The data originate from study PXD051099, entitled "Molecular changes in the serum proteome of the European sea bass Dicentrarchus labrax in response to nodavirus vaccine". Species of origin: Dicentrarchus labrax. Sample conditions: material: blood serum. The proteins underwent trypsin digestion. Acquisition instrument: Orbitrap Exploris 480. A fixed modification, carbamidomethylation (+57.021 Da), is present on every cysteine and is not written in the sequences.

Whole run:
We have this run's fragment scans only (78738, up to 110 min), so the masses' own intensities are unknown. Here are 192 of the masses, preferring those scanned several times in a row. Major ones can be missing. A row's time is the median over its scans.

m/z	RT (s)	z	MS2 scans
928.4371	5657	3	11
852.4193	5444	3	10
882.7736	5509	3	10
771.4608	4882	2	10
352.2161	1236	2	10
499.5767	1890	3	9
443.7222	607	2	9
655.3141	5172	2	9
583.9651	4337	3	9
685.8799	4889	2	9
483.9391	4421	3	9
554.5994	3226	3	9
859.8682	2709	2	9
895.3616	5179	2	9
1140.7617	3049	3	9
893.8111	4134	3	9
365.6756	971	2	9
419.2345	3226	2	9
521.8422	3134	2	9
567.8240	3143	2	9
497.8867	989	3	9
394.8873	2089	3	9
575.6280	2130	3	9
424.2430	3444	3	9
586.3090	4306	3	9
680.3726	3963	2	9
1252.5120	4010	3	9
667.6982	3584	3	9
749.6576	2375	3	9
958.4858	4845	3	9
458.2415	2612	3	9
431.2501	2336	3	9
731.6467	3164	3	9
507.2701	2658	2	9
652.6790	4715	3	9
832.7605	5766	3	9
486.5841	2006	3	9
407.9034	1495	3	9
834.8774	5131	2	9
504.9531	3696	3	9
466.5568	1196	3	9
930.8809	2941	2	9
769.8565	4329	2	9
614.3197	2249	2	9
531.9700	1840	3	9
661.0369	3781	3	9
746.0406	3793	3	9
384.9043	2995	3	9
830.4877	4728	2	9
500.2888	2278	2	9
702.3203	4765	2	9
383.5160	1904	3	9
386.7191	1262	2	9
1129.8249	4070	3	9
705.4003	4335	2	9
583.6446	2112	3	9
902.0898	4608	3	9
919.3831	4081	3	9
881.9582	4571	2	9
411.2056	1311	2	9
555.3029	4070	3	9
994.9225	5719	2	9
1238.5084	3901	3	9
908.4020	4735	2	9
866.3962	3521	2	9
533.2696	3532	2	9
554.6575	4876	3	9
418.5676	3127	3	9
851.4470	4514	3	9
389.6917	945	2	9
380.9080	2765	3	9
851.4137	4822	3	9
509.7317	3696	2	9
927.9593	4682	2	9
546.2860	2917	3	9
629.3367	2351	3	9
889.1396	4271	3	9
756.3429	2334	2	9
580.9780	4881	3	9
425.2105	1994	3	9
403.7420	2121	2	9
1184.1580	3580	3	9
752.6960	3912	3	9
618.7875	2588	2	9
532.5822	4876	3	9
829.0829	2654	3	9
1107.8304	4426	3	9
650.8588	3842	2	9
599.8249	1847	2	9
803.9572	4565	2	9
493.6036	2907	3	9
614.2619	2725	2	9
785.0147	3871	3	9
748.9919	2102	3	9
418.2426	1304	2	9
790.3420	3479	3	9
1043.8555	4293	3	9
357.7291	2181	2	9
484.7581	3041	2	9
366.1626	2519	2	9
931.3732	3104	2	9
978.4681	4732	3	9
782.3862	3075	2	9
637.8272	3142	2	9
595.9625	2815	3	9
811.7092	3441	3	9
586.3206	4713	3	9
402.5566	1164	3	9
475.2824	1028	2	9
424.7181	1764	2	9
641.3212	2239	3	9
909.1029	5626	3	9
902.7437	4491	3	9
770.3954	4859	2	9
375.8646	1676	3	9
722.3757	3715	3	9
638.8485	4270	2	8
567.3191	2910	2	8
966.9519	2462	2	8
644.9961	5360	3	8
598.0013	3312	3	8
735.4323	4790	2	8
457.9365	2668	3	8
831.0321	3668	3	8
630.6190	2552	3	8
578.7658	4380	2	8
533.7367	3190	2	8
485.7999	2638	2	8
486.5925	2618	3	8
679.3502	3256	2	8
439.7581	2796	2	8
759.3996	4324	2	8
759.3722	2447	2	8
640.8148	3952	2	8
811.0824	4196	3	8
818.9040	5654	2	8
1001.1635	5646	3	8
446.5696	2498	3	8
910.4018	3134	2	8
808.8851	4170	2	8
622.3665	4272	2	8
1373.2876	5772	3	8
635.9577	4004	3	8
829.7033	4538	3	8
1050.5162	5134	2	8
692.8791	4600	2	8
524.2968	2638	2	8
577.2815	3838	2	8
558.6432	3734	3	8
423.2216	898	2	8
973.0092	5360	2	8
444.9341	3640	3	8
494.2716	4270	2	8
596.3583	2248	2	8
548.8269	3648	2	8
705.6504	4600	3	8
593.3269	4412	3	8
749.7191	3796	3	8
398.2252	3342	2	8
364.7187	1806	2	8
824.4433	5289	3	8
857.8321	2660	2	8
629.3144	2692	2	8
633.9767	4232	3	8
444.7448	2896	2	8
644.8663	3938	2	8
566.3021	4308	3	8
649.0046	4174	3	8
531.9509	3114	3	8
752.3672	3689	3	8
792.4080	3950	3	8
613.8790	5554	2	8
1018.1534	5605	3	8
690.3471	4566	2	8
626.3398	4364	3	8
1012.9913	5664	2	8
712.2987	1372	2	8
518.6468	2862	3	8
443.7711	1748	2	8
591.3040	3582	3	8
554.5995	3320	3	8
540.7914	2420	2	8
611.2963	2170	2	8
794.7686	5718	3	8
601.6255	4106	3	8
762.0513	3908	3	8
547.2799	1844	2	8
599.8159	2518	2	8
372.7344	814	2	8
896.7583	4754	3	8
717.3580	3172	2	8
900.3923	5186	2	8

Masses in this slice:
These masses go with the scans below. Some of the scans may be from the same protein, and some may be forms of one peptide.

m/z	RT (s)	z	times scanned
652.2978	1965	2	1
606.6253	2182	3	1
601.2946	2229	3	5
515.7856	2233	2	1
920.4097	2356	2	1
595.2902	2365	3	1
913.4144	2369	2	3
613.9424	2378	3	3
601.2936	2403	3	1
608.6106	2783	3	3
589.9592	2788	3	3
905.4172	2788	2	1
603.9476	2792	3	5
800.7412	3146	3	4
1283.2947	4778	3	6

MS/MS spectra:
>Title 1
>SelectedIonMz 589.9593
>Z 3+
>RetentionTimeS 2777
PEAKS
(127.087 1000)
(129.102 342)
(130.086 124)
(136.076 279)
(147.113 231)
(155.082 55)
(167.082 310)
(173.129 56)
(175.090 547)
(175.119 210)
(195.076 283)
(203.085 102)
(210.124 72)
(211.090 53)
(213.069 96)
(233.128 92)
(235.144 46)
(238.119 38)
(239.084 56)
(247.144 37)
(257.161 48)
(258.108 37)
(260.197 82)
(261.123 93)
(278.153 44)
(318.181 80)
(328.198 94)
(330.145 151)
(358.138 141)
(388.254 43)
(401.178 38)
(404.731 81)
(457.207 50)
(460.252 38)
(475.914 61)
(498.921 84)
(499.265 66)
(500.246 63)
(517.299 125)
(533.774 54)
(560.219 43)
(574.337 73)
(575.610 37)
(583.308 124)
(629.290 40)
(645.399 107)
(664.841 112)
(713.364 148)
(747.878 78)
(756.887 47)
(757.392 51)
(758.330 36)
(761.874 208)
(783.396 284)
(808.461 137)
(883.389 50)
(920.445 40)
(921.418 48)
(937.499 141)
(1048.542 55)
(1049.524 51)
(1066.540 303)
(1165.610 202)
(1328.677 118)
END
Peak identities:
147.113 y1
260.197 y2
388.254 y3
517.299 y4
645.399 y5
808.461 y6
404.731 y6++
937.499 y7
1066.540 y8
533.774 y8++
1165.610 y9
583.308 y9++
1328.677 y10
664.841 y10++
713.364 y11++
747.878 y12++
498.921 y12+++
783.396 y13++
203.085 b2
129.102 y1-H2O
130.086 y1-NH3
460.252 y7-H2O++
1049.524 y8-NH3
175.090 a2
167.082 int S(-h2o)P
233.128 int PY-CO
238.119 int AS(-h2o)P
258.108 int EQ
261.123 int PY
330.145 int S(-h2o)PY
136.076 Imm-Y
Hits:
1. AMAS(-h2o)PYVEEYKEQLK - fairly confident
From: Apolipoprotein A-I (LOC127362115, A0A8P4GDQ8)

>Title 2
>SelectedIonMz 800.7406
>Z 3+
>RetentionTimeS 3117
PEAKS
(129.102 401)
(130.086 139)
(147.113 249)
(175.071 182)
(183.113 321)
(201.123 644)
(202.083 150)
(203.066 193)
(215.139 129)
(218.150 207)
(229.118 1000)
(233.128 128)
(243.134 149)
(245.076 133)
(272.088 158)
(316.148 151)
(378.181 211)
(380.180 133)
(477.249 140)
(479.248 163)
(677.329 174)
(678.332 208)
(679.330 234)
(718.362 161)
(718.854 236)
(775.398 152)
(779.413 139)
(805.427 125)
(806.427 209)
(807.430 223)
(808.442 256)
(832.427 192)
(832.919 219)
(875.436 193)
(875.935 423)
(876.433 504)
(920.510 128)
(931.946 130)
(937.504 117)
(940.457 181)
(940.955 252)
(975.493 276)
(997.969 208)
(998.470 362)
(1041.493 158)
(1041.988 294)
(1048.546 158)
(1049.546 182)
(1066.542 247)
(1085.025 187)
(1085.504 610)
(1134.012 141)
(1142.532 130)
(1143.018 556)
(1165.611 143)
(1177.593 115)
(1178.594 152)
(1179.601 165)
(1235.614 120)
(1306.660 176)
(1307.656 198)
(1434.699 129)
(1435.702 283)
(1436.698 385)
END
Relative to scan 1, this peptide measures about 632.34 Da heavier. Shared peaks include scan 1's y1, y7, y8 and y9.
Peak identities:
147.113 y1
937.504 y7
1066.542 y8
1165.611 y9
243.134 b2
975.493 b9
1235.614 b11
129.102 y1-H2O
130.086 y1-NH3
479.248 b9-H2O++
998.470 b17-NH3++
215.139 a2
779.413 parent-CH4SO+++
Hits:
1. LESLRAM(ox)ASPYVEEYKEQLK - fairly confident
From: Apolipoprotein A-I (LOC127362115, A0A8P4GDQ8)

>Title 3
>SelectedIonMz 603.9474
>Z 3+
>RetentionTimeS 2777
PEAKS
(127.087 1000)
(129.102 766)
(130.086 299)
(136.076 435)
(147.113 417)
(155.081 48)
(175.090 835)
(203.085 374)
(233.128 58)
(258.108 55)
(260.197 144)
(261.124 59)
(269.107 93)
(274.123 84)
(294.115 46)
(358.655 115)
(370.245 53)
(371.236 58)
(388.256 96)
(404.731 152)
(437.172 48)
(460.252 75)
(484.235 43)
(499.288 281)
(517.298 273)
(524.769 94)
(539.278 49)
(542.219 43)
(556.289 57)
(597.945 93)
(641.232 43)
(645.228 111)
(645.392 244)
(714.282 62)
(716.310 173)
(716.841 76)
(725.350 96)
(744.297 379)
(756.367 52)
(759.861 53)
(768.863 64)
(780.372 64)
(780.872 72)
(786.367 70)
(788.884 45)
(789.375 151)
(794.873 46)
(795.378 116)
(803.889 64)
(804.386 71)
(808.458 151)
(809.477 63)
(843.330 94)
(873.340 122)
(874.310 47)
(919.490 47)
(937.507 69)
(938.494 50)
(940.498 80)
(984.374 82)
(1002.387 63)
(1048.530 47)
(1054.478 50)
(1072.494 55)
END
Peak identities: no ion series assigned
Hits: unidentified

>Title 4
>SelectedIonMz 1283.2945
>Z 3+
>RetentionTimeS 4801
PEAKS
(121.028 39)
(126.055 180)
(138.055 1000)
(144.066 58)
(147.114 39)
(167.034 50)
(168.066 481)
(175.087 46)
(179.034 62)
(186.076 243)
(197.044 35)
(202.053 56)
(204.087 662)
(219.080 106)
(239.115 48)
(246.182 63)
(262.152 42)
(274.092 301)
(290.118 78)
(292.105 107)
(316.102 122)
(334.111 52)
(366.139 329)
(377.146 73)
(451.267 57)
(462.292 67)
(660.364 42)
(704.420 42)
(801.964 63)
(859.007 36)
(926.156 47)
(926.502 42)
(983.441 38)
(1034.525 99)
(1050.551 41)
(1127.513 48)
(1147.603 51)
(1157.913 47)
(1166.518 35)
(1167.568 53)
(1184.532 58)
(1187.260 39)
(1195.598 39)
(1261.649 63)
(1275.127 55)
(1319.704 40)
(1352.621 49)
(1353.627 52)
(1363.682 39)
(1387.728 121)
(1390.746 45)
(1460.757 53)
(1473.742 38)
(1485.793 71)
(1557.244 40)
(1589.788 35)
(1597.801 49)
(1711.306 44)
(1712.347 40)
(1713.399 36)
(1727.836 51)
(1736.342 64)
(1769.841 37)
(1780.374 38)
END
Peak identities:
147.114 y1
462.292 y4
704.420 y6
1034.525 y9
1147.603 y10
1261.649 y11
1460.757 y13
1736.342 y29++
219.080 b2
290.118 b3
377.146 b4
1597.801 y27-NH3++
1727.836 y29-NH3++
Hits:
1. AM(ox)ASPYVEEYKEQLKQAYNQAQNINTDEITTLK - fairly confident
From: Apolipoprotein A-I (LOC127362115, A0A8P4GDQ8)

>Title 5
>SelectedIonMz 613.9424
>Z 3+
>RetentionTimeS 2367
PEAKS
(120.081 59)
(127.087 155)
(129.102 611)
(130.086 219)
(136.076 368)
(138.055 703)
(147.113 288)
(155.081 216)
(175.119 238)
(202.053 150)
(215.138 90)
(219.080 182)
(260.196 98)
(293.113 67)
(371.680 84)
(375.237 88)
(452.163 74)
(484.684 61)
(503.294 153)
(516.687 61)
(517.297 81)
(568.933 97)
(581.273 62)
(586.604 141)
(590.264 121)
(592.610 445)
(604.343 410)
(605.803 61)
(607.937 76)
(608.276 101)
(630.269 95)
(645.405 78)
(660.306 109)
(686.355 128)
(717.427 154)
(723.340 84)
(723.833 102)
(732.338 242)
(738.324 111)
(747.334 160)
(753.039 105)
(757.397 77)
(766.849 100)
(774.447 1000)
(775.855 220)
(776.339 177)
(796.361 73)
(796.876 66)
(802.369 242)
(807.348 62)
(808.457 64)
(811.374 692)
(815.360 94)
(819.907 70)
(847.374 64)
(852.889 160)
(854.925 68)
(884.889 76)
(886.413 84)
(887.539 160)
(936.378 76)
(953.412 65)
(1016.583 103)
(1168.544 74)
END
Compared with scan 1, the neutral mass is about 71.95 Da heavier. Recurring here: scan 1's y1, y2, y4 and y6.
Peak identities:
147.113 y1
260.196 y2
517.297 y4
808.457 y6
732.338 y11++
775.855 y12++
811.374 y13++
884.889 y14++
590.264 y14+++
219.080 b2
129.102 y1-H2O
130.086 y1-NH3
723.340 y11-H2O++
723.833 y11-NH3++
766.849 y12-H2O++
802.369 y13-H2O++
852.889 y14-CH4SO++
155.081 b2-CH4SO
592.610 parent-CH4SO+++
607.937 parent-H2O+++
136.076 Imm-Y
608.276 parent-H2O+++ M+1
Hits:
1. AM(ox)ASPYVEEYKEQLK and a calcium ion in place of two protons (+37.947 Da), position not fixed by the fragments - fairly confident
From: Apolipoprotein A-I (LOC127362115, A0A8P4GDQ8)

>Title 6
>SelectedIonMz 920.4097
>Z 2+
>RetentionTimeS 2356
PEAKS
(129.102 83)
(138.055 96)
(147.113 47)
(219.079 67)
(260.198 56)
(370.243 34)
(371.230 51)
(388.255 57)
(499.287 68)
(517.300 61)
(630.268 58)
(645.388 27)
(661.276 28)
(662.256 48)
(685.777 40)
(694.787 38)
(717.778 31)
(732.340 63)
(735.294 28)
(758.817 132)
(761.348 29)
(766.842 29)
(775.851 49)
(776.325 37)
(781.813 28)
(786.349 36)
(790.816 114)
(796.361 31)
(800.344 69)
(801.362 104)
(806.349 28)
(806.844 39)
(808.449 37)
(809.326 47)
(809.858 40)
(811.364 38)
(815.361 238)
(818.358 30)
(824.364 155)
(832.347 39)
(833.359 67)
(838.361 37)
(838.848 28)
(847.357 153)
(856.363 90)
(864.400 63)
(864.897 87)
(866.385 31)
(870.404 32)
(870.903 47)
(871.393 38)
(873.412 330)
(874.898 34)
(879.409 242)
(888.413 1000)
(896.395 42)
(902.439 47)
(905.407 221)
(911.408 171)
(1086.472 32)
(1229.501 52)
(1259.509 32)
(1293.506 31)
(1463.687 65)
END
Same neutral mass as scan 5, in a different charge state and at about the same time. The peaks in common include scan 5's b2, y1, y2, y4, y6, y11++, y12++ and y13++.
Peak identities:
147.113 y1
260.198 y2
388.255 y3
517.300 y4
645.388 y5
808.449 y6
1463.687 y11
732.340 y11++
775.851 y12++
811.364 y13++
219.079 b2
662.256 b11++
790.816 b13++
847.357 b14++
129.102 y1-H2O
370.243 y3-H2O
371.230 y3-NH3
499.287 y4-H2O
1086.472 y8-H2O
766.842 y12-H2O++
717.778 b12-H2O++
781.813 b13-H2O++
838.361 b14-H2O++
838.848 b14-NH3++
888.413 parent-CH4SO++
911.408 parent-H2O++
Hits:
1. AM(ox)ASPYVEEYKEQLK plus a calcium ion in place of two protons (+37.947 Da), site not determined - fairly confident
From: Apolipoprotein A-I (LOC127362115, A0A8P4GDQ8)

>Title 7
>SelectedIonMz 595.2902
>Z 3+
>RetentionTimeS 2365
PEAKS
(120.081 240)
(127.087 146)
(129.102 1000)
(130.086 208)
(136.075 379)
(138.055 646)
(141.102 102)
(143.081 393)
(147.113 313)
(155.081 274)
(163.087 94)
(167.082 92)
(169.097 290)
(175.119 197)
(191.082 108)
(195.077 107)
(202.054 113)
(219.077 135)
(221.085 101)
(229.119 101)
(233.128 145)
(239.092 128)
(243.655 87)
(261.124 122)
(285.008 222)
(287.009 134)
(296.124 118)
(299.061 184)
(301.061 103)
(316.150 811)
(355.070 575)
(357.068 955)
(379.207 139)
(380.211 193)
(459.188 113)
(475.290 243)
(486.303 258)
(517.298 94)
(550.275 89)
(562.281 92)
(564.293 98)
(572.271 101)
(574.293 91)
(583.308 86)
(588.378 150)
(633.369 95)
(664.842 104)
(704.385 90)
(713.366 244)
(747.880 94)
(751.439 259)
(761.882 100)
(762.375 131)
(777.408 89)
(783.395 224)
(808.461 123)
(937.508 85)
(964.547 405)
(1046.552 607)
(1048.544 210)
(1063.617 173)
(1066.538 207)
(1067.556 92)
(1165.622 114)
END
Relative to scan 1, this peptide measures about 15.99 Da heavier. The peaks in common include that scan's y7, y8, y9, y9++, y10++, y11++, y12++ and y13++. Shifted by that mass: that scan's b2 to 219.077.
Peak identities:
147.113 y1
517.298 y4
808.461 y6
937.508 y7
1066.538 y8
1165.622 y9
583.308 y9++
664.842 y10++
713.366 y11++
747.880 y12++
783.395 y13++
219.077 b2
129.102 y1-H2O
130.086 y1-NH3
1048.544 y8-H2O
155.081 b2-CH4SO
191.082 a2
136.075 Imm-Y
Hits:
1. AM(ox)AS(-h2o)PYVEEYKEQLK - fairly confident
From: Apolipoprotein A-I (LOC127362115, A0A8P4GDQ8)

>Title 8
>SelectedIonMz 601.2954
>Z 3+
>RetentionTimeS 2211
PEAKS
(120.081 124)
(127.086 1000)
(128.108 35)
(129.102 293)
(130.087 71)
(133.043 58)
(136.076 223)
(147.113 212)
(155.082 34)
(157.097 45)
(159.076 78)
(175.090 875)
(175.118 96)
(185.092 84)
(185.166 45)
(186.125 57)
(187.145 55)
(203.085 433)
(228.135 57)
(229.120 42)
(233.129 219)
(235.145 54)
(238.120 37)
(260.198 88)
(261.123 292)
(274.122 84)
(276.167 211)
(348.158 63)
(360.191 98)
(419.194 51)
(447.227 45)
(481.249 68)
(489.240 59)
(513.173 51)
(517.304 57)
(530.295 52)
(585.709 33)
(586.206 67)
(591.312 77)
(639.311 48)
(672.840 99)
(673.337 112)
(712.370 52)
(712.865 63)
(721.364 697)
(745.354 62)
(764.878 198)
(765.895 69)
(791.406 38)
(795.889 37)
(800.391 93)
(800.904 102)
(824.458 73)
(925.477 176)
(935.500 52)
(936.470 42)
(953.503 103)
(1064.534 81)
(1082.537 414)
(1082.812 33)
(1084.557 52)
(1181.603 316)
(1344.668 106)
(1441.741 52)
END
Peak identities: no ion series assigned
Hits: no reliable match

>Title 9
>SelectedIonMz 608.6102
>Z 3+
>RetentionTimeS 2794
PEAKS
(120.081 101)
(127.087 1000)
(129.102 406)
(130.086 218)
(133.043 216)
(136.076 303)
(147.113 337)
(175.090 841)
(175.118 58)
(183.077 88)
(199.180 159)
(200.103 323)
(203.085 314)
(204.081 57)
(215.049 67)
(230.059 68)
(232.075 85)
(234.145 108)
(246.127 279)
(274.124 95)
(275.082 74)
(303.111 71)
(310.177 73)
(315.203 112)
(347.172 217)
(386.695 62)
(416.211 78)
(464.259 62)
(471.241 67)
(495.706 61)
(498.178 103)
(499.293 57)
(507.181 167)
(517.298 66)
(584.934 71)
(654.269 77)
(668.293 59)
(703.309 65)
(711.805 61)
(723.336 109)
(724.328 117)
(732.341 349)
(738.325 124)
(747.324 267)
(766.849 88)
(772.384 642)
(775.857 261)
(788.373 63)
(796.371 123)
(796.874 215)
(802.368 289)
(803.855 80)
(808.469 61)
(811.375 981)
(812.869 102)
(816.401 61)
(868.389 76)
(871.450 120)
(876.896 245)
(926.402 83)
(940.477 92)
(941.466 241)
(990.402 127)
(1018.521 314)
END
Relative to scan 6, the neutral mass is about 16.00 Da lighter. The peaks in common include scan 6's y1, y4, y11++, y12++ and y13++. Moved by the same mass, divided by the ion's charge: that scan's b2 to 203.085, b11++ to 654.269.
Peak identities:
147.113 y1
517.298 y4
732.341 y11++
775.857 y12++
811.375 y13++
876.896 y14++
584.934 y14+++
203.085 b2
274.124 b3
654.269 b11++
129.102 y1-H2O
130.086 y1-NH3
499.293 y4-H2O
723.336 y11-H2O++
766.849 y12-H2O++
802.368 y13-H2O++
868.389 y14-NH3++
175.090 a2
246.127 a3
136.076 Imm-Y
Hits:
1. AMASPYVEEYKEQLK and a calcium ion in place of two protons (+37.947 Da), position not fixed by the fragments - fairly confident
From: Apolipoprotein A-I (LOC127362115, A0A8P4GDQ8)

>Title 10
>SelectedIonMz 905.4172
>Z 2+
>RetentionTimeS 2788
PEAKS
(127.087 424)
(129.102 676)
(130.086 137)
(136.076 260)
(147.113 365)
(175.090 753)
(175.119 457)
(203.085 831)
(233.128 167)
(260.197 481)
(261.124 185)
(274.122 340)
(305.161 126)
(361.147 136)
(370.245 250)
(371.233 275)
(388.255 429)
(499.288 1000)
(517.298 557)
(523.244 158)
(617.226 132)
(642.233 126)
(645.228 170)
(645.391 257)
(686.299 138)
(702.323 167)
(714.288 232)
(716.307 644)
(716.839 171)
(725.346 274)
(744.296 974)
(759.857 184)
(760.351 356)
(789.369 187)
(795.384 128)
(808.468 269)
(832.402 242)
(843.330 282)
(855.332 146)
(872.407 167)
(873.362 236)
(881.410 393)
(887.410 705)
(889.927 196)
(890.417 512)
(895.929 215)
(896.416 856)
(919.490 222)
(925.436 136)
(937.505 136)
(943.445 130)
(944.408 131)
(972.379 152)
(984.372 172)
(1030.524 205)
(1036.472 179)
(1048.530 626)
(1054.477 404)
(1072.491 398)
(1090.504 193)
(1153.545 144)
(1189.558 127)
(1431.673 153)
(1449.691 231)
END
Against scan 9, this peptide measures about 13.99 Da lighter. Shared peaks include scan 9's b2, b3, y1 and y4. Moved by the same mass, divided by the ion's charge: that scan's y11++ to 725.346.
Peak identities:
147.113 y1
260.197 y2
388.255 y3
517.298 y4
645.391 y5
808.468 y6
937.505 y7
1090.504 y8
1189.558 y9
1449.691 y11
725.346 y11++
203.085 b2
274.122 b3
129.102 y1-H2O
130.086 y1-NH3
370.245 y3-H2O
371.233 y3-NH3
499.288 y4-H2O
919.490 y7-H2O
1072.491 y8-H2O
1431.673 y11-H2O
716.839 y11-NH3++
759.857 y12-H2O++
760.351 y12-NH3++
795.384 y13-H2O++
702.323 b7-H2O
855.332 b8-H2O
984.372 b9-H2O
175.090 a2
896.416 parent-H2O++
233.128 int PY-CO
261.124 int PY
642.233 int PYVE(al)E
136.076 Imm-Y
Hits:
1. AMASPYVEEYKEQLK plus an aluminium ion in place of three protons (+23.958 Da), site not determined - fairly confident
From: Apolipoprotein A-I (LOC127362115, A0A8P4GDQ8)

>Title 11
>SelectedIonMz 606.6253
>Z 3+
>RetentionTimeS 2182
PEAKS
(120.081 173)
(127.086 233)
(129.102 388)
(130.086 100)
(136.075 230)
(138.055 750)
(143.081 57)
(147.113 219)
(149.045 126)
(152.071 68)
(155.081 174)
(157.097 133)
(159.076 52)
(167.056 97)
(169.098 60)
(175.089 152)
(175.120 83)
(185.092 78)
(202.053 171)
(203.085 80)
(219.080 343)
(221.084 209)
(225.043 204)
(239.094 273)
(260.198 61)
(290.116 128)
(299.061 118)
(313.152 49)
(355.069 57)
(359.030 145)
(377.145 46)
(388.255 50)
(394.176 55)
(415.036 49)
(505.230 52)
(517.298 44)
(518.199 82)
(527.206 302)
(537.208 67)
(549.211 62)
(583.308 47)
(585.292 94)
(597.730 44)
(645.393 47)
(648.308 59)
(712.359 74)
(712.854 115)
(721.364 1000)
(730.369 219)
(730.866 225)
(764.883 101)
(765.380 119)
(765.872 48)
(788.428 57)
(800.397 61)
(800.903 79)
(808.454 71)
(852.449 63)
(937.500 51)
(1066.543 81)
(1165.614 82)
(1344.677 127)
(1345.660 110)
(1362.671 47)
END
Compared with scan 6, this peptide measures about 21.95 Da lighter. Recurring here: scan 6's b2, y1, y2, y3, y4, y5 and y6. Moved by the same mass, divided by the ion's charge: that scan's y11++ to 721.364, y12++ to 764.883, y13++ to 800.397.
Peak identities:
147.113 y1
260.198 y2
388.255 y3
517.298 y4
645.393 y5
808.454 y6
937.500 y7
1066.543 y8
1165.614 y9
583.308 y9++
721.364 y11++
764.883 y12++
800.397 y13++
219.080 b2
290.116 b3
377.145 b4
129.102 y1-H2O
130.086 y1-NH3
712.359 y11-H2O++
712.854 y11-NH3++
155.081 b2-CH4SO
313.152 b4-CH4SO
585.292 parent-CH4SO+++
505.230 int P(ox)YVE
136.075 Imm-Y
765.380 y12++ M+1
800.903 y13++ M+1
Hits:
1. AM(ox)ASP(ox)YVEEYKEQLK - leaning
From: Apolipoprotein A-I (LOC127362115, A0A8P4GDQ8), if the peptide is right

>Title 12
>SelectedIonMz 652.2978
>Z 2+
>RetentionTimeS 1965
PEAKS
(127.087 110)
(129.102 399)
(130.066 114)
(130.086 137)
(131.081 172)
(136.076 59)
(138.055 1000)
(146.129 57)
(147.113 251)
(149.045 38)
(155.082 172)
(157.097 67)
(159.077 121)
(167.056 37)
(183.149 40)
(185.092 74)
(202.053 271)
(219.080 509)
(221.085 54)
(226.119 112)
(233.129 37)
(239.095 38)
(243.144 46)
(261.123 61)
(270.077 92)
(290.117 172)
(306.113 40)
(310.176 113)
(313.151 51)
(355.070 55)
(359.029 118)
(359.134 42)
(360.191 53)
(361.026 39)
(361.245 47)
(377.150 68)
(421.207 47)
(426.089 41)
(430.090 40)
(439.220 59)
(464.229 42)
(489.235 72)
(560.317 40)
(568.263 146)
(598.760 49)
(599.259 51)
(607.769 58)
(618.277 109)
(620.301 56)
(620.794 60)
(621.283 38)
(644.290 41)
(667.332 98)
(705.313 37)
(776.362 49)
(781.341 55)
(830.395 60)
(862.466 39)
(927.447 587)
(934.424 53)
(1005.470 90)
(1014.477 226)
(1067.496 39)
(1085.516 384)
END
Relative to scan 4, this peptide measures about 2544.28 Da lighter. The peaks in common include scan 4's b2, b3, b4 and y1.
Peak identities:
147.113 y1
310.176 y2
439.220 y3
568.263 y4
667.332 y5
830.395 y6
927.447 y7
464.229 y7++
1014.477 y8
1085.516 y9
219.080 b2
290.117 b3
377.150 b4
129.102 y1-H2O
130.086 y1-NH3
421.207 y3-H2O
1067.496 y9-H2O
607.769 y10-H2O++
155.082 b2-CH4SO
226.119 b3-CH4SO
313.151 b4-CH4SO
620.301 parent-CH4SO++
131.081 int AS-CO
157.097 int SP-CO
159.077 int AS
185.092 int SP
233.129 int PY-CO
261.123 int PY
306.113 int M(ox)AS
360.191 int PYV
489.235 int PYVE
618.277 int PYVEE
781.341 int PYVEEY
136.076 Imm-Y
Hits:
1. AM(ox)ASPYVEEYK - confident
From: Apolipoprotein A-I (LOC127362115, A0A8P4GDQ8)

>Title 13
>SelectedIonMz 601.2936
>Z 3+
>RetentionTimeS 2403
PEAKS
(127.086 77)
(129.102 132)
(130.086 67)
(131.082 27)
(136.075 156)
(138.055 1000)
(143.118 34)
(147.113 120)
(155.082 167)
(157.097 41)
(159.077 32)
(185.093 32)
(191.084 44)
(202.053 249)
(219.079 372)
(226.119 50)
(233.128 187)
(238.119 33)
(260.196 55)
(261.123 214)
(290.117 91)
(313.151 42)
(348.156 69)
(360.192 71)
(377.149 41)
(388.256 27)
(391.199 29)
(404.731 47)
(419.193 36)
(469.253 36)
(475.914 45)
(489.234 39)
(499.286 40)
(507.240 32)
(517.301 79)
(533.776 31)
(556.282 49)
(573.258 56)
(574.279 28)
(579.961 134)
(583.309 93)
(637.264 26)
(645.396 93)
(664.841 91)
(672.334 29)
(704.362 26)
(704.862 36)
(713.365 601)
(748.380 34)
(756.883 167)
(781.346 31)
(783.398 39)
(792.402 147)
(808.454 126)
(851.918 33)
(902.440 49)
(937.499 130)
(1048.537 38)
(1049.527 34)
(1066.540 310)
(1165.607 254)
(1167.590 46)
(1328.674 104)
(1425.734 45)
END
Compared with scan 7, this peptide measures about 18.01 Da heavier. The peaks in common include that scan's y4, y6, y7, y8, y9, y9++, y10++ and y11++. Shifted by that mass, divided by the ion's charge: scan 7's y12++ to 756.883, y13++ to 792.402.
Peak identities:
147.113 y1
260.196 y2
388.256 y3
517.301 y4
645.396 y5
808.454 y6
404.731 y6++
937.499 y7
469.253 y7++
1066.540 y8
533.776 y8++
1165.607 y9
583.309 y9++
1328.674 y10
664.841 y10++
1425.734 y11
713.365 y11++
756.883 y12++
792.402 y13++
219.079 b2
290.117 b3
377.149 b4
637.264 b6
129.102 y1-H2O
130.086 y1-NH3
499.286 y4-H2O
1048.537 y8-H2O
1049.527 y8-NH3
704.362 y11-H2O++
704.862 y11-NH3++
783.398 y13-H2O++
155.082 b2-CH4SO
226.119 b3-CH4SO
313.151 b4-CH4SO
672.334 b7-CH4SO
191.084 a2
579.961 parent-CH4SO+++
131.082 int AS-CO
157.097 int SP-CO
159.077 int AS
185.093 int SP
233.128 int PY-CO
261.123 int PY
348.156 int SPY
360.192 int PYV
419.193 int ASPY
489.234 int PYVE
781.346 int PYVEEY
136.075 Imm-Y
Hits:
1. AM(ox)ASPYVEEYKEQLK - confident
From: Apolipoprotein A-I (LOC127362115, A0A8P4GDQ8)

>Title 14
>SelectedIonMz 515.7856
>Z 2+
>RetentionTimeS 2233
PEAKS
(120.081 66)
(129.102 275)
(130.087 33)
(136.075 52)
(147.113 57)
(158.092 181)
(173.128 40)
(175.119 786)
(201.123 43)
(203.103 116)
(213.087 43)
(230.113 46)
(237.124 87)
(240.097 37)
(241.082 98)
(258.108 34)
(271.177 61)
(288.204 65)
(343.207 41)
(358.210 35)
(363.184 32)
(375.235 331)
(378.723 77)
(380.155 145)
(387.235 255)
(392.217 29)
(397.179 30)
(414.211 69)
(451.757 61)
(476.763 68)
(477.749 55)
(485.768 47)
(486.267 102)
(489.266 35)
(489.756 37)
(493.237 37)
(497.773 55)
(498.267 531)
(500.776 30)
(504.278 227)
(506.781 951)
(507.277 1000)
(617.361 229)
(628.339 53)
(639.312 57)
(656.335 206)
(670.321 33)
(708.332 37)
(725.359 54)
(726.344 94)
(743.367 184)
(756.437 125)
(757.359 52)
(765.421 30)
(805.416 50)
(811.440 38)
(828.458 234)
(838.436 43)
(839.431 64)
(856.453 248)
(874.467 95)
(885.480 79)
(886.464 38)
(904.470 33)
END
Peak identities:
175.119 y1
288.204 y2
375.235 y3
504.278 y4
617.361 y5
387.235 y6++
451.757 y7++
258.108 b2
414.211 b3
656.335 b5
743.367 b6
856.453 b7
158.092 y1-NH3
271.177 y2-NH3
358.210 y3-NH3
486.267 y4-H2O
756.437 y6-NH3
378.723 y6-NH3++
885.480 y7-NH3
240.097 b2-H2O
241.082 b2-NH3
397.179 b3-NH3
639.312 b5-NH3
725.359 b6-H2O
726.344 b6-NH3
363.184 b6-H2O++
838.436 b7-H2O
839.431 b7-NH3
230.113 a2
628.339 a5
828.458 a7
506.781 parent-H2O++
507.277 parent-NH3++
173.128 int SL-CO
201.123 int SL
Hits:
1. QERLESLR - confident
From: Apolipoprotein A-I (LOC127362115, A0A8P4GDQ8)

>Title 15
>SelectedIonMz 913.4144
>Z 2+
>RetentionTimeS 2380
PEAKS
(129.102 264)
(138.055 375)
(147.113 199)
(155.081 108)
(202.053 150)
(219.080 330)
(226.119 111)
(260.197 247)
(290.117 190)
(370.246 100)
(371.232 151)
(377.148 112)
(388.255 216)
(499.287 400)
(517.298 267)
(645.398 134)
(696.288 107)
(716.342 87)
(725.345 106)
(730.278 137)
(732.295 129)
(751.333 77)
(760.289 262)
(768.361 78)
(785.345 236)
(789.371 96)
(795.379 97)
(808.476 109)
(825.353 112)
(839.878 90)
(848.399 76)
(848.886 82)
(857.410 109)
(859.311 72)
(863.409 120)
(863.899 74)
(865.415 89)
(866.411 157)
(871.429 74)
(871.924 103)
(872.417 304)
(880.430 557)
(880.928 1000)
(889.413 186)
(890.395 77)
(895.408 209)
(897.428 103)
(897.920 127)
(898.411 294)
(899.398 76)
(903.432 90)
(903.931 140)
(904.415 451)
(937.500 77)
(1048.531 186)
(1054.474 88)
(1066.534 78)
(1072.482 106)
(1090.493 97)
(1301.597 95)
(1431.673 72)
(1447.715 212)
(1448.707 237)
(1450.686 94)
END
Compared with scan 10, this peptide measures about 15.99 Da heavier. Recurring here: scan 10's y1, y2, y3, y4, y5, y7, y8 and y11++. Shifted by that mass: scan 10's b2 to 219.080, b3 to 290.117.
Peak identities:
147.113 y1
260.197 y2
388.255 y3
517.298 y4
645.398 y5
937.500 y7
1090.493 y8
725.345 y11++
219.080 b2
290.117 b3
377.148 b4
129.102 y1-H2O
370.246 y3-H2O
371.232 y3-NH3
499.287 y4-H2O
1072.482 y8-H2O
1431.673 y11-H2O
716.342 y11-H2O++
795.379 y13-H2O++
155.081 b2-CH4SO
226.119 b3-CH4SO
904.415 parent-H2O++
Hits:
1. AM(ox)ASPYVEEYKEQLK, carrying an aluminium ion in place of three protons (+23.958 Da) at an undetermined site - fairly confident
From: Apolipoprotein A-I (LOC127362115, A0A8P4GDQ8)

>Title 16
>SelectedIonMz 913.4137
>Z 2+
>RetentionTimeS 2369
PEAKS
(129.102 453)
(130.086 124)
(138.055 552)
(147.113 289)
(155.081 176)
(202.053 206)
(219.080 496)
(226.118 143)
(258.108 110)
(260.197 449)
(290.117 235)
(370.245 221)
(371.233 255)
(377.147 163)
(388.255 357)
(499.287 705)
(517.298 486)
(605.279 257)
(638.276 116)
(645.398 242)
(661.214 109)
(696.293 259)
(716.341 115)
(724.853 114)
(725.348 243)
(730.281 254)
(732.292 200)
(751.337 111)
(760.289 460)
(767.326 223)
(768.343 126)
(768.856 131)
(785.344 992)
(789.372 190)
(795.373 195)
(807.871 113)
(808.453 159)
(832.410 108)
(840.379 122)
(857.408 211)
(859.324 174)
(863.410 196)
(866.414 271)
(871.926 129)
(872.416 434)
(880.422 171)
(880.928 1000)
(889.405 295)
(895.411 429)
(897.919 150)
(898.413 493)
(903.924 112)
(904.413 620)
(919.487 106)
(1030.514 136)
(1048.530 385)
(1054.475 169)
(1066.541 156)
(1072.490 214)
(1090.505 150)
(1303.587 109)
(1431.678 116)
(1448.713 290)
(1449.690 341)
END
The same neutral mass and time as scan 15, whose b3, b4, y2, y3, y4, y5, y8 and y11++ are here too. So this is probably the same peptide, though this scan can't settle it alone.
Peak identities: no ion series assigned
Hits: unknown

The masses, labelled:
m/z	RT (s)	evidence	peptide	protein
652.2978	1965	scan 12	AM(ox)ASPYVEEYK	Apolipoprotein A-I (A0A8P4GDQ8)
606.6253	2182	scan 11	AM(ox)ASP(ox)YVEEYKEQLK (uncertain)	Apolipoprotein A-I (A0A8P4GDQ8), if the peptide is right
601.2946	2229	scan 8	unassigned	-
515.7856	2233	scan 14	QERLESLR	Apolipoprotein A-I (A0A8P4GDQ8)
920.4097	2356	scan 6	AM(ox)ASPYVEEYKEQLK with a calcium ion in place of two protons (+37.947 Da); the site is not settled	Apolipoprotein A-I (A0A8P4GDQ8)
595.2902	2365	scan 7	AM(ox)AS(-h2o)PYVEEYKEQLK	Apolipoprotein A-I (A0A8P4GDQ8)
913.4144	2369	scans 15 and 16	AM(ox)ASPYVEEYKEQLK with an aluminium ion in place of three protons (+23.958 Da); the site is not settled	Apolipoprotein A-I (A0A8P4GDQ8)
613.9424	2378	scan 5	AM(ox)ASPYVEEYKEQLK + a calcium ion in place of two protons (+37.947 Da) (site open)	Apolipoprotein A-I (A0A8P4GDQ8)
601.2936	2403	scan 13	AM(ox)ASPYVEEYKEQLK	Apolipoprotein A-I (A0A8P4GDQ8)
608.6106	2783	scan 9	AMASPYVEEYKEQLK with a calcium ion in place of two protons (+37.947 Da) (unlocalised)	Apolipoprotein A-I (A0A8P4GDQ8)
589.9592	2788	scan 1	AMAS(-h2o)PYVEEYKEQLK	Apolipoprotein A-I (A0A8P4GDQ8)
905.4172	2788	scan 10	AMASPYVEEYKEQLK and an aluminium ion in place of three protons (+23.958 Da), position not fixed by the fragments	Apolipoprotein A-I (A0A8P4GDQ8)
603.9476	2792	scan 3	unassigned	-
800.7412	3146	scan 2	LESLRAM(ox)ASPYVEEYKEQLK	Apolipoprotein A-I (A0A8P4GDQ8)
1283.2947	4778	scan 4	AM(ox)ASPYVEEYKEQLKQAYNQAQNINTDEITTLK	Apolipoprotein A-I (A0A8P4GDQ8)

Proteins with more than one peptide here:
- Scans 1, 2, 4, 5, 6, 7, 9, 10, 12, 13, 14 and 15: 5 peptides of Apolipoprotein A-I (LOC127362115, A0A8P4GDQ8). These scans cover residues 195-235 of its 263 residues. Scan 11 may belong here too.